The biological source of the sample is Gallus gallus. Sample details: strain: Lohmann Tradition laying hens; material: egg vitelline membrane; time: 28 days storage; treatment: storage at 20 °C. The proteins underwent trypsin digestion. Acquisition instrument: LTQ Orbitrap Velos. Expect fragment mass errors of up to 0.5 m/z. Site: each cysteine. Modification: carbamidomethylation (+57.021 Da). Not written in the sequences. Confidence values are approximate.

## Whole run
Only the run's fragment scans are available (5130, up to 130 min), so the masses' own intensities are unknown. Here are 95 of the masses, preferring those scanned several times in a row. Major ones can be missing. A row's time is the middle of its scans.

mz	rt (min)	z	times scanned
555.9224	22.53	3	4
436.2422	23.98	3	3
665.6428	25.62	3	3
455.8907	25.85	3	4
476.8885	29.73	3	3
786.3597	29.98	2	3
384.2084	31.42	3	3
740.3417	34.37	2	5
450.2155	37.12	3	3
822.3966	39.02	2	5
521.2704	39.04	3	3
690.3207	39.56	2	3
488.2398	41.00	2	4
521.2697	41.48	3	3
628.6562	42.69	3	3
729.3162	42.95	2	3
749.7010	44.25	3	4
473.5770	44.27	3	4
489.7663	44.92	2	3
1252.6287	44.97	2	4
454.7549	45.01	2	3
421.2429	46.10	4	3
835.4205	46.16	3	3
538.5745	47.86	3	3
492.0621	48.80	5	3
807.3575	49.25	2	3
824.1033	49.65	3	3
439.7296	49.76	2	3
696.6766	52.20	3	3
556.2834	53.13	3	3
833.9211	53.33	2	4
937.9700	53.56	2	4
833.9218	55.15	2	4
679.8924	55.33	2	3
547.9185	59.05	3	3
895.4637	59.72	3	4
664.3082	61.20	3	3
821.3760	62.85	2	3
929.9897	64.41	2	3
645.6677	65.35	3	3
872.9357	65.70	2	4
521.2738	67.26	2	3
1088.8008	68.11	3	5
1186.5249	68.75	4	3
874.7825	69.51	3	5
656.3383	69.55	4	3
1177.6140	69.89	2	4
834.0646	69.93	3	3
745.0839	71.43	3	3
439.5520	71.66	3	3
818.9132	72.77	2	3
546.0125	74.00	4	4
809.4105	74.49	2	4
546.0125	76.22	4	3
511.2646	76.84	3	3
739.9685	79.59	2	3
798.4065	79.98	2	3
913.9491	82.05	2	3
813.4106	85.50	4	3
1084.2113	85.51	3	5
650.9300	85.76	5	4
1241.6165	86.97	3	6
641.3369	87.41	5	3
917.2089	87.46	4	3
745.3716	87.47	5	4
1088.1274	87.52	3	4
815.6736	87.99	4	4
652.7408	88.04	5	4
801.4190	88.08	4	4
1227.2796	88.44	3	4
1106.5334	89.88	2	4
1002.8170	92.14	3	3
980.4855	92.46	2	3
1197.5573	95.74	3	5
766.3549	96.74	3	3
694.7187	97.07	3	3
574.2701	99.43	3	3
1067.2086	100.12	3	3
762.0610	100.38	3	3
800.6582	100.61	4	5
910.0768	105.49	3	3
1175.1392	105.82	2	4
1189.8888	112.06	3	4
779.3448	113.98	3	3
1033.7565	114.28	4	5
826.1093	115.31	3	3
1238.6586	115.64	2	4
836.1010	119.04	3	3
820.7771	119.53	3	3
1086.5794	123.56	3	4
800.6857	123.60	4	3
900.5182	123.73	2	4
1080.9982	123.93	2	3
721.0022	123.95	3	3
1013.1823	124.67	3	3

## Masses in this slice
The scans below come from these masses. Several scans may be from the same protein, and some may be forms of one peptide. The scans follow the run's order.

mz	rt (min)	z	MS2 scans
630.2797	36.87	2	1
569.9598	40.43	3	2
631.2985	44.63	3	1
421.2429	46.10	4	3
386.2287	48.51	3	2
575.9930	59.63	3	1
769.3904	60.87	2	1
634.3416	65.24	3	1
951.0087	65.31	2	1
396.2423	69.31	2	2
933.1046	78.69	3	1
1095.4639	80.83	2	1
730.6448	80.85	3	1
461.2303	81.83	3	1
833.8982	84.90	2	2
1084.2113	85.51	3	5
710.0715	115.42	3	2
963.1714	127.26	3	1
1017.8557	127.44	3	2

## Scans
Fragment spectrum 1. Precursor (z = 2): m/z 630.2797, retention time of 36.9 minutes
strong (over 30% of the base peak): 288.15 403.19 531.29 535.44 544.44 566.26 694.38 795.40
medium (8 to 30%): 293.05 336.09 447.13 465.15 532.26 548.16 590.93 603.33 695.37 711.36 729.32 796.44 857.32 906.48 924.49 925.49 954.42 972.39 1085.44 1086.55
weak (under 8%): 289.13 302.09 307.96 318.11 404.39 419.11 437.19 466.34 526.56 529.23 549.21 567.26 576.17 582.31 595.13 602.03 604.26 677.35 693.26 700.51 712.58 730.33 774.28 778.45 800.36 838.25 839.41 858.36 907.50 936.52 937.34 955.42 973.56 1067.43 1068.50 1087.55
Annotated peaks: y2+ (288.15), b3-H2O+ (318.11), b3+ (336.09), y3+ (403.19), y3+ isotope (404.39), a4+ (437.19), b4-H2O+ (447.13), b4+ (465.15), b4+ isotope (466.34), y4+ (531.29), y4+ isotope (532.26), y8-H2O++ (535.44), y8++ (544.44), b5-H2O+ (548.16), b5-H2O+ isotope (549.21), b5+ (566.26), b5+ isotope (567.26), y5-NH3+ (677.35), y5+ (694.38), y5+ isotope (695.37), b6-H2O+ (711.36), b6+ (729.32), b6+ isotope (730.33), y6-NH3+ (778.45), y6+ (795.40), y6+ isotope (796.44), b7-H2O+ (839.41), b7+ (857.32), b7+ isotope (858.36), y7-H2O+ (906.48), y7+ (924.49), y7+ isotope (925.49), b8-H2O+ (954.42), b8+ (972.39), b8+ isotope (973.56), b9-H2O+ (1067.43), b9+ (1085.44), b9+ isotope (1086.55)
Likeliest peptide: GDYETYQDIR (confidence 0.99)

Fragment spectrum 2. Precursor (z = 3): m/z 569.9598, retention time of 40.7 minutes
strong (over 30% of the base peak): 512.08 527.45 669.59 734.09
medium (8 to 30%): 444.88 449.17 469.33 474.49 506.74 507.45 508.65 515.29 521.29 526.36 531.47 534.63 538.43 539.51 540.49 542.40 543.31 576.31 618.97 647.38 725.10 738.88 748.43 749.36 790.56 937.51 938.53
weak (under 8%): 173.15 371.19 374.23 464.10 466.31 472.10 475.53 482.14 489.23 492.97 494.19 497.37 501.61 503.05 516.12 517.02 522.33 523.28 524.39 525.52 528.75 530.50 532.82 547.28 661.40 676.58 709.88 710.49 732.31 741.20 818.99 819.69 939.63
Annotated peaks: b4+ (371.19), y3+ (374.23), y4+ (489.23), y9++ (512.08), y14+++ (527.45), b10++ (531.47), a6+ (543.31), y5+ (576.31), y11++ (618.97), y6+ (647.38), y12++ (669.59), y13-H2O++ (725.10), y13++ (734.09), y7+ (748.43), y14++ (790.56), y15++ (818.99)
Likeliest peptide: AGLETVNFKTASDQAR (confidence 0.99)

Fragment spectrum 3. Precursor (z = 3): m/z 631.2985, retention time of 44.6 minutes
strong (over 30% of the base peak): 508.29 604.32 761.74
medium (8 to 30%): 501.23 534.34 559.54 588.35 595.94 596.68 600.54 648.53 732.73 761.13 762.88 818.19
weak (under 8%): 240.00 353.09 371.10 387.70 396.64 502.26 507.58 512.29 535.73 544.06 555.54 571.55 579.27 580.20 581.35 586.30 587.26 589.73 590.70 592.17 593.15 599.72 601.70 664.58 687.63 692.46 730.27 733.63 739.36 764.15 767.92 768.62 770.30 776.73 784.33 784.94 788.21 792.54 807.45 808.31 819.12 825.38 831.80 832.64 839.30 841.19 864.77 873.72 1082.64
Annotated peaks: b3+ (371.10), y4+ (501.23), y4+ isotope (502.26), y12+++ (508.29), y8++ (534.34), b5-H2O+ (579.27), y10++ (648.53), y12++ (761.74), y6+ (792.54), y13++ (818.19), b7+ (825.38)
Likeliest peptide: QEIPEIDCDQYPTRK (confidence 0.99)

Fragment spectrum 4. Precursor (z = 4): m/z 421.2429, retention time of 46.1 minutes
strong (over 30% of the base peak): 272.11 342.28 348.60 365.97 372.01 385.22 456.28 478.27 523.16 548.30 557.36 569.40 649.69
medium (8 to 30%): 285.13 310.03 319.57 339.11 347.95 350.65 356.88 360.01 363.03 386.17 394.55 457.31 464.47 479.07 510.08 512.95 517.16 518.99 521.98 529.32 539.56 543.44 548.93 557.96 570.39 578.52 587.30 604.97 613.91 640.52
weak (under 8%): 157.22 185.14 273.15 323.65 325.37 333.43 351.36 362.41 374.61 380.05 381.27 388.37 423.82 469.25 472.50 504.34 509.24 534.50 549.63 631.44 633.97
Annotated peaks: y2+ (272.11), b6++ (323.65), b11+++ (372.01), b4+ (381.27), y3+ (385.22), y3+ isotope (386.17), y4+ (456.28), y4+ isotope (457.31), b9-H2O++ (469.25), b9++ (478.27), b5+ (509.24), b10-H2O++ (512.95), y10++ (518.99), b10++ (521.98), b11-H2O++ (548.30), b11++ (557.36), y5+ (569.40), y5+ isotope (570.39), y11++ (587.30), b12-H2O++ (604.97), b12++ (613.91), y6+ or b13-H2O++ (640.52), b13++ (649.69)
Likeliest peptide: PGLLQHTAHSALAIPR (confidence 0.90)

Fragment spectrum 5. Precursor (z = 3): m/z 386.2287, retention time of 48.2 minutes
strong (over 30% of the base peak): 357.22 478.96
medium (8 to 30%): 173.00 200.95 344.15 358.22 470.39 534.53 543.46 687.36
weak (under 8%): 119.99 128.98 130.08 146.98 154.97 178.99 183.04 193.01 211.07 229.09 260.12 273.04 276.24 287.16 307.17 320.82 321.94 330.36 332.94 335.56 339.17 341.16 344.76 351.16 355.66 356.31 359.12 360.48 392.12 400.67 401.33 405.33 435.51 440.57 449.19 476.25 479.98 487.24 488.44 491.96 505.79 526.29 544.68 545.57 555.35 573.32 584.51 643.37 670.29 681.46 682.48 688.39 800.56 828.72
Annotated peaks: y1+ (146.98), a2+ (173.00), b2+ (200.95), y3-H2O+ (339.17), y6++ (341.16), b6++ (344.15), y3+ (357.22), y3+ isotope (358.22), b7++ (400.67), y4+ (470.39), b4+ (476.25), y8++ (478.96), b9++ (505.79), y9-H2O++ (534.53), y9++ (543.46), y5+ (584.51), b6-NH3+ (670.29), y6+ (681.46), y6+ isotope (682.48), b6+ (687.36), b6+ isotope (688.39)
Likeliest peptide: AEKFPNIPLK (confidence 0.99)

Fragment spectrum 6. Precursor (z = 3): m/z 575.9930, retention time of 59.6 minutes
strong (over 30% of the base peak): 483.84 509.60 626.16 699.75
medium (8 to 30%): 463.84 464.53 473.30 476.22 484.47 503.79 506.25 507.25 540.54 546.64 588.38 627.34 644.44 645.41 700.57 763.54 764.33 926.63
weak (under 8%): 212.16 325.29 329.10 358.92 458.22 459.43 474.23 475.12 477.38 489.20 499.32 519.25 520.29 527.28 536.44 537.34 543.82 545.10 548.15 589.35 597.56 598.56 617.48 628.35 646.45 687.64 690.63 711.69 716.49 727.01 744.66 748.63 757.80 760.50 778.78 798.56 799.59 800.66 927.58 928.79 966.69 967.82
Compared with scan 5, this peptide measures about 569.29 Da heavier. Shared peaks include that scan's b4+ and b9++. Moved by the same mass, divided by the ion's charge: scan 5's y1+ to 716.49 (y6+ here), y3+ to 926.63 (y8+ here), y6++ to 626.16 (y11++ here), y8++ to 763.54 (y13++ here).
Annotated peaks: b3+ (329.10), y8++ (463.84), y4+ (473.30), y4+ isotope (474.23), b4+ (476.22), b4+ isotope (477.38), b9++ (506.25), y13+++ (509.60), y5+ (588.38), y5+ isotope (589.35), y11++ (626.16), y12++ (699.75), y6+ (716.49), y13++ (763.54), b7+ (800.66), y8+ (926.63), y8+ isotope (927.58)
Likeliest peptide: AEKFPNIPLKDLGQR (confidence 0.99)

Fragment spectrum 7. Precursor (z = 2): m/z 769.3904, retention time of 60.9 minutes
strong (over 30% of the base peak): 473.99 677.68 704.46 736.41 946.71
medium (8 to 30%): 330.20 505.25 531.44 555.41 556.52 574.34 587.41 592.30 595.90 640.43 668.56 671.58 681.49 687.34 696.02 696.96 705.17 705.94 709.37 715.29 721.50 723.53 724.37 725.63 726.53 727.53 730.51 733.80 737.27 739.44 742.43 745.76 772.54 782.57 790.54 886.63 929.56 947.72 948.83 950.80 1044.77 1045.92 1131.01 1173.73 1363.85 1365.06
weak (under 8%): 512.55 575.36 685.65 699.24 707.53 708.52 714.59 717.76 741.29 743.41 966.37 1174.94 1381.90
Annotated peaks: b3-H2O+ (330.20), y7++ (473.99), y8++ (531.44), y4-NH3+ (555.41), y4-NH3+ isotope (556.52), b5-H2O+ (574.34), b5+ (592.30), y9++ (595.90), y5-NH3+ or y10-H2O++ (668.56), y10++ (677.68), y5+ (685.65), b6-H2O+ (721.50), b6+ (739.44), y6-NH3+ (782.57), y7-NH3+ (929.56), y7+ (946.71), y7+ isotope (947.72), b8+ (966.37), y9-NH3+ (1173.73), b11+ (1363.85)
Likeliest peptide: SPYEDFNIQIRR (confidence 0.99)

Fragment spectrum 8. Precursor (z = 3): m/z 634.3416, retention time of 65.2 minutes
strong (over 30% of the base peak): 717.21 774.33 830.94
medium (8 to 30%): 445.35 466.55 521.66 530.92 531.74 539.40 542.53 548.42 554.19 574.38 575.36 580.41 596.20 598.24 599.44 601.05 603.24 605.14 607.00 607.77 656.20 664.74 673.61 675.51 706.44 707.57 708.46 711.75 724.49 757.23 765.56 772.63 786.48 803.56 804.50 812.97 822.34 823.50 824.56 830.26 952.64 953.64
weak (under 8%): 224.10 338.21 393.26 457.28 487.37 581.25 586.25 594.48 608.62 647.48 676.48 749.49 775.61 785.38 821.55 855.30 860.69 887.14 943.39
Annotated peaks: y4+ (445.35), y8++ (466.55), y9++ (530.92), b5-NH3+ (539.40), y5+ (574.38), y5+ isotope (575.36), y10++ (580.41), b10-H2O++ (605.14), b11++ or y11-H2O++ (664.74), y11++ (673.61), y6+ (675.51), y6+ isotope (676.48), y12++ (717.21), b6-H2O+ (724.49), y13++ (774.33), y7-NH3+ (786.48), y7+ (803.56), y7+ isotope (804.50), b7-H2O+ (823.50), y15++ (887.14)
Likeliest peptide: QLINSWVEKQTEGQIK (confidence 0.99)

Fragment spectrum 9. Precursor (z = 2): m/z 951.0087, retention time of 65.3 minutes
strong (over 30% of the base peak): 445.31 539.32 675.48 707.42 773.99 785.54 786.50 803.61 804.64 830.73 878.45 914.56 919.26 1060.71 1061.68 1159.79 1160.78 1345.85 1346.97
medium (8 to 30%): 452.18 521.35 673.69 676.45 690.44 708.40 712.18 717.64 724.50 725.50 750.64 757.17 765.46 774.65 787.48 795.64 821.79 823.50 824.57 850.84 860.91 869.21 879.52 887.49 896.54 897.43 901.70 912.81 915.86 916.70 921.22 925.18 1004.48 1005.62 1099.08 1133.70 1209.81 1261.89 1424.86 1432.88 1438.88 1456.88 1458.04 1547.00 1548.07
The same neutral mass as scan 8, at another charge and at about the same time. The peaks in common include scan 8's y4+, y6+, y7+, y11++ and y13++.
Annotated peaks: y4+ (445.31), b5-NH3+ (539.32), y11++ (673.69), y6+ (675.48), y6+ isotope (676.45), b6-H2O+ (724.50), y13++ (773.99), y7-H2O+ (785.54), y7+ (803.61), b14++ or y14-H2O++ (821.79), b7-H2O+ (823.50), b7-NH3+ (824.57), y14++ (830.73), y9+ (1060.71), y9+ isotope (1061.68), y10+ (1159.79), y10+ isotope (1160.78), b10-NH3+ (1209.81), y11+ (1345.85), y11+ isotope (1346.97), y12+ (1432.88), b12-H2O+ (1438.88), b12+ (1456.88), y13+ (1547.00), y13+ isotope (1548.07)
Likeliest peptide: QLINSWVEKQTEGQIK (confidence 0.99)

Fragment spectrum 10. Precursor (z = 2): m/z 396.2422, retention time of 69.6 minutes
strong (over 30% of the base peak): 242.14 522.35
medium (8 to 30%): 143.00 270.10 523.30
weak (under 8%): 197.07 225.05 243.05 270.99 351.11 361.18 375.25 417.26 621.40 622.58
Annotated peaks: nothing assigned
Likeliest peptide: no reliable match

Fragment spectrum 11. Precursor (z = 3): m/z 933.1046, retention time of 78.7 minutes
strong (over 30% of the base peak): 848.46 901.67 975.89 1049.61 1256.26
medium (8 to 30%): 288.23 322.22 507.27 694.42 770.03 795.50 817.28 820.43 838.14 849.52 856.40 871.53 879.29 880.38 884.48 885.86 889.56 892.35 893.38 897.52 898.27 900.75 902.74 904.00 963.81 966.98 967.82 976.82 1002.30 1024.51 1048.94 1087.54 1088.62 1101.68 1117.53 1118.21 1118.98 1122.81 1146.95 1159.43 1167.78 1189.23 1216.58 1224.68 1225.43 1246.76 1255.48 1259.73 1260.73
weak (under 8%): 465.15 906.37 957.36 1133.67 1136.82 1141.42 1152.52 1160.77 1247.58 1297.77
Against scan 1, the neutral mass is about 1537.75 Da heavier. Shared peaks include scan 1's y2+, y5+ and y6+.
Annotated peaks: y2+ (288.23), a2+ (322.22), b3+ (465.15), y5+ (694.42), b12++ (770.03), y6+ (795.50), b6+ (848.46), b6+ isotope (849.52), y7-H2O+ (906.37), y16++ (975.89), b16++ (1002.30), y17++ (1048.94), y8+ (1087.54), y8+ isotope (1088.62), y18++ (1117.53), b19-H2O++ (1189.23), y20++ (1224.68), b20-H2O++ (1246.76), b20++ (1255.48), y10+ (1259.73), y10+ isotope (1260.73)
Likeliest peptide: WYDVHFPTLHNKGDYETYQDIR (confidence 0.99)

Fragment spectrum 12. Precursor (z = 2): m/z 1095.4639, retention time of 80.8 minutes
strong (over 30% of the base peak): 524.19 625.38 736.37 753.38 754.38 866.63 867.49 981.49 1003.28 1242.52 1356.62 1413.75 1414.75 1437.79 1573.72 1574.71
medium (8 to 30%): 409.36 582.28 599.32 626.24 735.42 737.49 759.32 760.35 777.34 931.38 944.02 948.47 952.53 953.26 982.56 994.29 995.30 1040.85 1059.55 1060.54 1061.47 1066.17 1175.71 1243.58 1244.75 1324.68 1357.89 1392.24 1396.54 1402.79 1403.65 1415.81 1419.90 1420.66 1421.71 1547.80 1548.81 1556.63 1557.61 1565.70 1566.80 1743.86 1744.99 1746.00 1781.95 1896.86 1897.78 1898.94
Annotated peaks: y3+ (409.36), y4+ (524.19), b6-H2O+ (599.32), y5+ (625.38), y5+ isotope (626.24), y6-H2O+ (735.42), y6-NH3+ (736.37), y6-NH3+ isotope (737.49), y6+ (753.38), y6+ isotope (754.38), b7-H2O+ (759.32), b7+ (777.34), y7+ (866.63), y7+ isotope (867.49), b9-NH3+ (931.38), b9+ (948.47), y16++ (952.53), y8+ (981.49), y8+ isotope (982.56), y17++ (1003.28), y10+ (1242.52), y10+ isotope (1243.58), b12+ (1324.68), y11+ (1356.62), y12+ (1413.75), y12+ isotope (1414.75), b13-NH3+ (1420.66), b13-NH3+ isotope (1421.71), b13+ (1437.79), b14-H2O+ (1547.80), y13-NH3+ (1556.63), y13-NH3+ isotope (1557.61), b14+ (1565.70), b14+ isotope (1566.80), y13+ (1573.72), y13+ isotope (1574.71), y15+ (1743.86), y15+ isotope (1744.99), b17+ (1896.86), b17+ isotope (1897.78)
Likeliest peptide: GQTCGLCGNFNDIQTDDFK (confidence 0.99)

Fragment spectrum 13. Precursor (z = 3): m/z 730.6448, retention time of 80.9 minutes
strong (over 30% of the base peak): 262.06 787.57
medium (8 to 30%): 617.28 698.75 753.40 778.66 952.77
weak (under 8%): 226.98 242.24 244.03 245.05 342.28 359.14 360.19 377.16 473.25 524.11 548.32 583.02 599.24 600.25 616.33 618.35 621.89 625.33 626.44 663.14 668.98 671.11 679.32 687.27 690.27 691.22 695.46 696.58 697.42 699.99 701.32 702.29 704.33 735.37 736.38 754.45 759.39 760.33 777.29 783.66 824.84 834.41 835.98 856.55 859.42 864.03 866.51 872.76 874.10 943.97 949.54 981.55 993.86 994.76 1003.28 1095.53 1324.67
Same neutral mass as scan 12, in a different charge state and at about the same time. Recurring here: scan 12's b7+, b12+, y5+, y6+, y7+, y8+ and y16++.
Annotated peaks: b6+ (617.28), b6+ isotope (618.35), y10++ (621.89), y5+ (625.33), y5+ isotope (626.44), y12-H2O++ or y12-NH3++ (698.75), y6-H2O+ (735.37), y6+ (753.40), y6+ isotope (754.45), b7-H2O+ (759.39), b7-NH3+ (760.33), b7+ (777.29), y13-H2O++ (778.66), y13++ (787.57), b8+ (834.41), y7+ (866.51), y16++ (952.77), y8+ (981.55), b12+ (1324.67)
Likeliest peptide: GQTCGLCGNFNDIQTDDFK (confidence 0.99)

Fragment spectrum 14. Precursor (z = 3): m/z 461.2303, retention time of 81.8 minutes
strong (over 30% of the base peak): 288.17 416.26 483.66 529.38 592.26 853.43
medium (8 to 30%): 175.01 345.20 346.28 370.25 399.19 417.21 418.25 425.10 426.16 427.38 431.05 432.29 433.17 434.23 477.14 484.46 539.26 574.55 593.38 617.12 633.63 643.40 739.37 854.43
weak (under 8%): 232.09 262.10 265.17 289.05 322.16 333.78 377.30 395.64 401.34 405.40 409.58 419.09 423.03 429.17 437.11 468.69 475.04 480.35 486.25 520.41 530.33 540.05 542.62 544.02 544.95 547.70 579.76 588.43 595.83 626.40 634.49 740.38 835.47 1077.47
Relative to scan 7, the neutral mass is about 156.10 Da lighter. Recurring here: scan 7's b5+ and b6+. Shifted by that mass: scan 7's y5+ to 529.38 (y4+ here).
Annotated peaks: y1+ (175.01), y4++ (265.17), y2+ (288.17), y5++ (322.16), b6++ (370.25), y3-NH3+ (399.19), y3+ (416.26), y3+ isotope (417.21), b7++ (427.38), b4+ (477.14), b8++ (483.66), y4+ (529.38), y4+ isotope (530.33), b5+ (592.26), b5+ isotope (593.38), y5-NH3+ (626.40), y5+ (643.40), b6+ (739.37), b6+ isotope (740.38), b7+ (853.43), b7+ isotope (854.43), b9-NH3+ (1077.47)
Likeliest peptide: SPYEDFNIQIR (confidence 0.99)

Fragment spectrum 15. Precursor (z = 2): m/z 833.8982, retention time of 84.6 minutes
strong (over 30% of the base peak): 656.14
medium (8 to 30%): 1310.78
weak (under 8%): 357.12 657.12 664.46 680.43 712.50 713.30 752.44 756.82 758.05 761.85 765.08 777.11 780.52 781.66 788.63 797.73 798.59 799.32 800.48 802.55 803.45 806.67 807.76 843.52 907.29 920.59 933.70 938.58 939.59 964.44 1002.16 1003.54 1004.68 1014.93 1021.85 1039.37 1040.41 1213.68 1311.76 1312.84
Annotated peaks: y10++ (656.14), b6+ (664.46), y5+ (680.43), y11++ (712.50), b7-H2O+ (806.67), y7+ (1003.54), y7+ isotope (1004.68), y9+ (1213.68), y10+ (1310.78), y10+ isotope (1311.76)
Likeliest peptide: DQLPPICYNYEVR (confidence 0.99)

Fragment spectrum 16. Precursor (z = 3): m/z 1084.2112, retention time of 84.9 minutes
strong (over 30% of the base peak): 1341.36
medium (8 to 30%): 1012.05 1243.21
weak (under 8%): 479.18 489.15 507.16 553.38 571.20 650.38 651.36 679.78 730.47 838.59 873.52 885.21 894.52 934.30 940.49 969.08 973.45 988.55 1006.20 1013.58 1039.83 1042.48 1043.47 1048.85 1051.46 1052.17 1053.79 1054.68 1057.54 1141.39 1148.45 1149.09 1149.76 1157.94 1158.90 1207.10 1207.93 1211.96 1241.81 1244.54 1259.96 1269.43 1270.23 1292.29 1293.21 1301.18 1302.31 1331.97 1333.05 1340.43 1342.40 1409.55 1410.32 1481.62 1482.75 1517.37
Annotated peaks: y23-H2O++ (1052.17), b14+ (1243.21)
Likeliest peptide: GEMGAKGQDGAAGLPGEKGDTGLVGAPGIPGLTGSK (confidence 0.35); alternatively AAMAPLCAAPLCAALLCAAAGLGGLRCEAPPR (confidence 0.15); alternatively HGHTMCSRYLVVVETCM[+15.9949]SLASQVVKLTK (confidence 0.15)
The evidence is split between these peptides.

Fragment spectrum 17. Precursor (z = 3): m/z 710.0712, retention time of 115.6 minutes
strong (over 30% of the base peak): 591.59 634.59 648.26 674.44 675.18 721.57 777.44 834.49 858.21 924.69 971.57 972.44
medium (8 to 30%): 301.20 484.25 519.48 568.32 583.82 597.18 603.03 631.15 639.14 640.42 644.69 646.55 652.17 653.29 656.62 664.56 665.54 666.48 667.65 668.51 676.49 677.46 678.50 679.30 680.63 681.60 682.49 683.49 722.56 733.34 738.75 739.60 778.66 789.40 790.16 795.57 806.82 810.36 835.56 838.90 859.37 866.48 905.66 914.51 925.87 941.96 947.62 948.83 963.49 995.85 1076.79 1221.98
Annotated peaks: b3+ (301.20), y5+ (519.48), b10++ (591.59), y11++ (603.03), y6+ (634.59), b11-H2O++ (639.14), b6-H2O+ (646.55), b11++ (648.26), b6+ (664.56), y12++ (676.49), y7+ (721.57), y7+ isotope (722.56), y13++ (733.34), b7+ (777.44), y8+ (834.49), y8+ isotope (835.56), y15++ (858.21), b8+ (924.69), b8+ isotope (925.87), y9+ (947.62), y17++ (971.57), y10+ (1076.79)
Likeliest peptide: SVNIHLLFKELLSDITASK (confidence 0.99)

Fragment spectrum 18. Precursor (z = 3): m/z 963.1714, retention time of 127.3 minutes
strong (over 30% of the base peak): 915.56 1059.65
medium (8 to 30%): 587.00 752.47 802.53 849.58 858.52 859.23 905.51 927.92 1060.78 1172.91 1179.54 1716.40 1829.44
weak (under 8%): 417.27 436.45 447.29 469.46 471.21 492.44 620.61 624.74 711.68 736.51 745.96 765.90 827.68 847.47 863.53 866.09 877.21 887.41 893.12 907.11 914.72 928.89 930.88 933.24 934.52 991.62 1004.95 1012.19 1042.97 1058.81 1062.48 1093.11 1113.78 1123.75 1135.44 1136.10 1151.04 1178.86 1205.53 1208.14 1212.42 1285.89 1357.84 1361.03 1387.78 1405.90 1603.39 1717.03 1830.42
Annotated peaks: y3+ (417.27), b4+ (469.46), y10++ (587.00), b14++ (752.47), y7+ (847.47), b16-H2O++ (849.58), b16++ (858.52), y9+ (1059.65), y9+ isotope (1060.78), b21++ (1135.44), y10+ (1172.91), b22++ (1178.86), y11+ (1285.89), b16+ (1716.40), b17+ (1829.44), b17+ isotope (1830.42)
Likeliest peptide: ILELPFASGDLSM[+15.9949]LVLLPDEVSDLER (confidence 0.35)

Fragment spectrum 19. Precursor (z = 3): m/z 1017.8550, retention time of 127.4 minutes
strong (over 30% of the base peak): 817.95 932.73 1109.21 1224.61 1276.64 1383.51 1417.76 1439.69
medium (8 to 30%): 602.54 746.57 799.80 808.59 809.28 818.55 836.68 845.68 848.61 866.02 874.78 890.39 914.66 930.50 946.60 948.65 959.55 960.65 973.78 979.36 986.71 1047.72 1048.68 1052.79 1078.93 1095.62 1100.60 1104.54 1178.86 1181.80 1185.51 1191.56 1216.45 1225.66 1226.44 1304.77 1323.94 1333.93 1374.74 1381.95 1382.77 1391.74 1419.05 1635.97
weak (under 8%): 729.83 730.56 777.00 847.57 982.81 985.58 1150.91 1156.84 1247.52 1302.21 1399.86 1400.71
Annotated peaks: y5+ (602.54), y6+ (730.56), b15++ (808.59), y14++ (817.95), y7+ (845.68), y15++ (874.78), b17++ or y8-H2O+ (914.66), b9-H2O+ (930.50), y8+ (932.73), b9+ (948.65), b18++ (979.36), b10+ (1047.72), b10+ isotope (1048.68), y18++ (1052.79), y9+ (1095.62), b20++ (1104.54), y19++ (1109.21), y10+ (1224.61), y21++ (1247.52), y23-H2O++ (1302.21), b12+ (1304.77), y11+ (1323.94), b25++ (1382.77), b13-H2O+ (1399.86), b13-H2O+ isotope (1400.71), b13+ (1417.76), b26++ (1439.69)
Likeliest peptide: SLDDGALYIVEQIPTLVEYSDQTNVLR (confidence 0.99)

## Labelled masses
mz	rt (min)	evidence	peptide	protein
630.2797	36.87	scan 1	GDYETYQDIR	MUC5ACL
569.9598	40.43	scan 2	AGLETVNFKTASDQAR	OVALX
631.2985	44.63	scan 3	QEIPEIDCDQYPTRK	SPINK5
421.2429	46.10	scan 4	PGLLQHTAHSALAIPR	-
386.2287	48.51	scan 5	AEKFPNIPLK	MUC5ACL
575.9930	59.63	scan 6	AEKFPNIPLKDLGQR	MUC5ACL
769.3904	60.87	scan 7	SPYEDFNIQIRR	MUC5ACL
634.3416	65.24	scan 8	QLINSWVEKQTEGQIK	OVALX
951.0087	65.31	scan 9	QLINSWVEKQTEGQIK	OVALX
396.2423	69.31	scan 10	no label	-
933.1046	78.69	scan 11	WYDVHFPTLHNKGDYETYQDIR	MUC5ACL
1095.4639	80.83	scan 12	GQTCGLCGNFNDIQTDDFK	MUC5ACL
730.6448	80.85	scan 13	GQTCGLCGNFNDIQTDDFK	MUC5ACL
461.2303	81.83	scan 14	SPYEDFNIQIR	MUC5ACL
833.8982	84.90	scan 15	DQLPPICYNYEVR	MUC5ACL
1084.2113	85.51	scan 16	GEMGAKGQDGAAGLPGEKGDTGLVGAPGIPGLTGSK (only a guess)	-
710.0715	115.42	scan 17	SVNIHLLFKELLSDITASK	OVALX
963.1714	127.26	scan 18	ILELPFASGDLSM[+15.9949]LVLLPDEVSDLER (only a guess)	OVALX, if the peptide is right
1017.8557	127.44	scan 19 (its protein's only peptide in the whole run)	SLDDGALYIVEQIPTLVEYSDQTNVLR	PLBD1 (rests on one peptide)

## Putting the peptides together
- Scans 1, 5, 6, 7, 11, 12, 13, 14 and 15: 8 peptides of VWFD domain-containing protein (MUC5ACL, A0A8V0ZNE4). These scans cover residues 115-126, 569-587, 1411-1425, 1537-1558 and 1754-1766 of its 2139 residues.
- Scans 2, 8, 9 and 17: 3 peptides of Ovalbumin-related protein X (SERPINB14C) (OVALX, A0A8V0YAS0). These scans cover residues 136-154 and 187-218 of its 447 residues. Scan 18 may belong here too.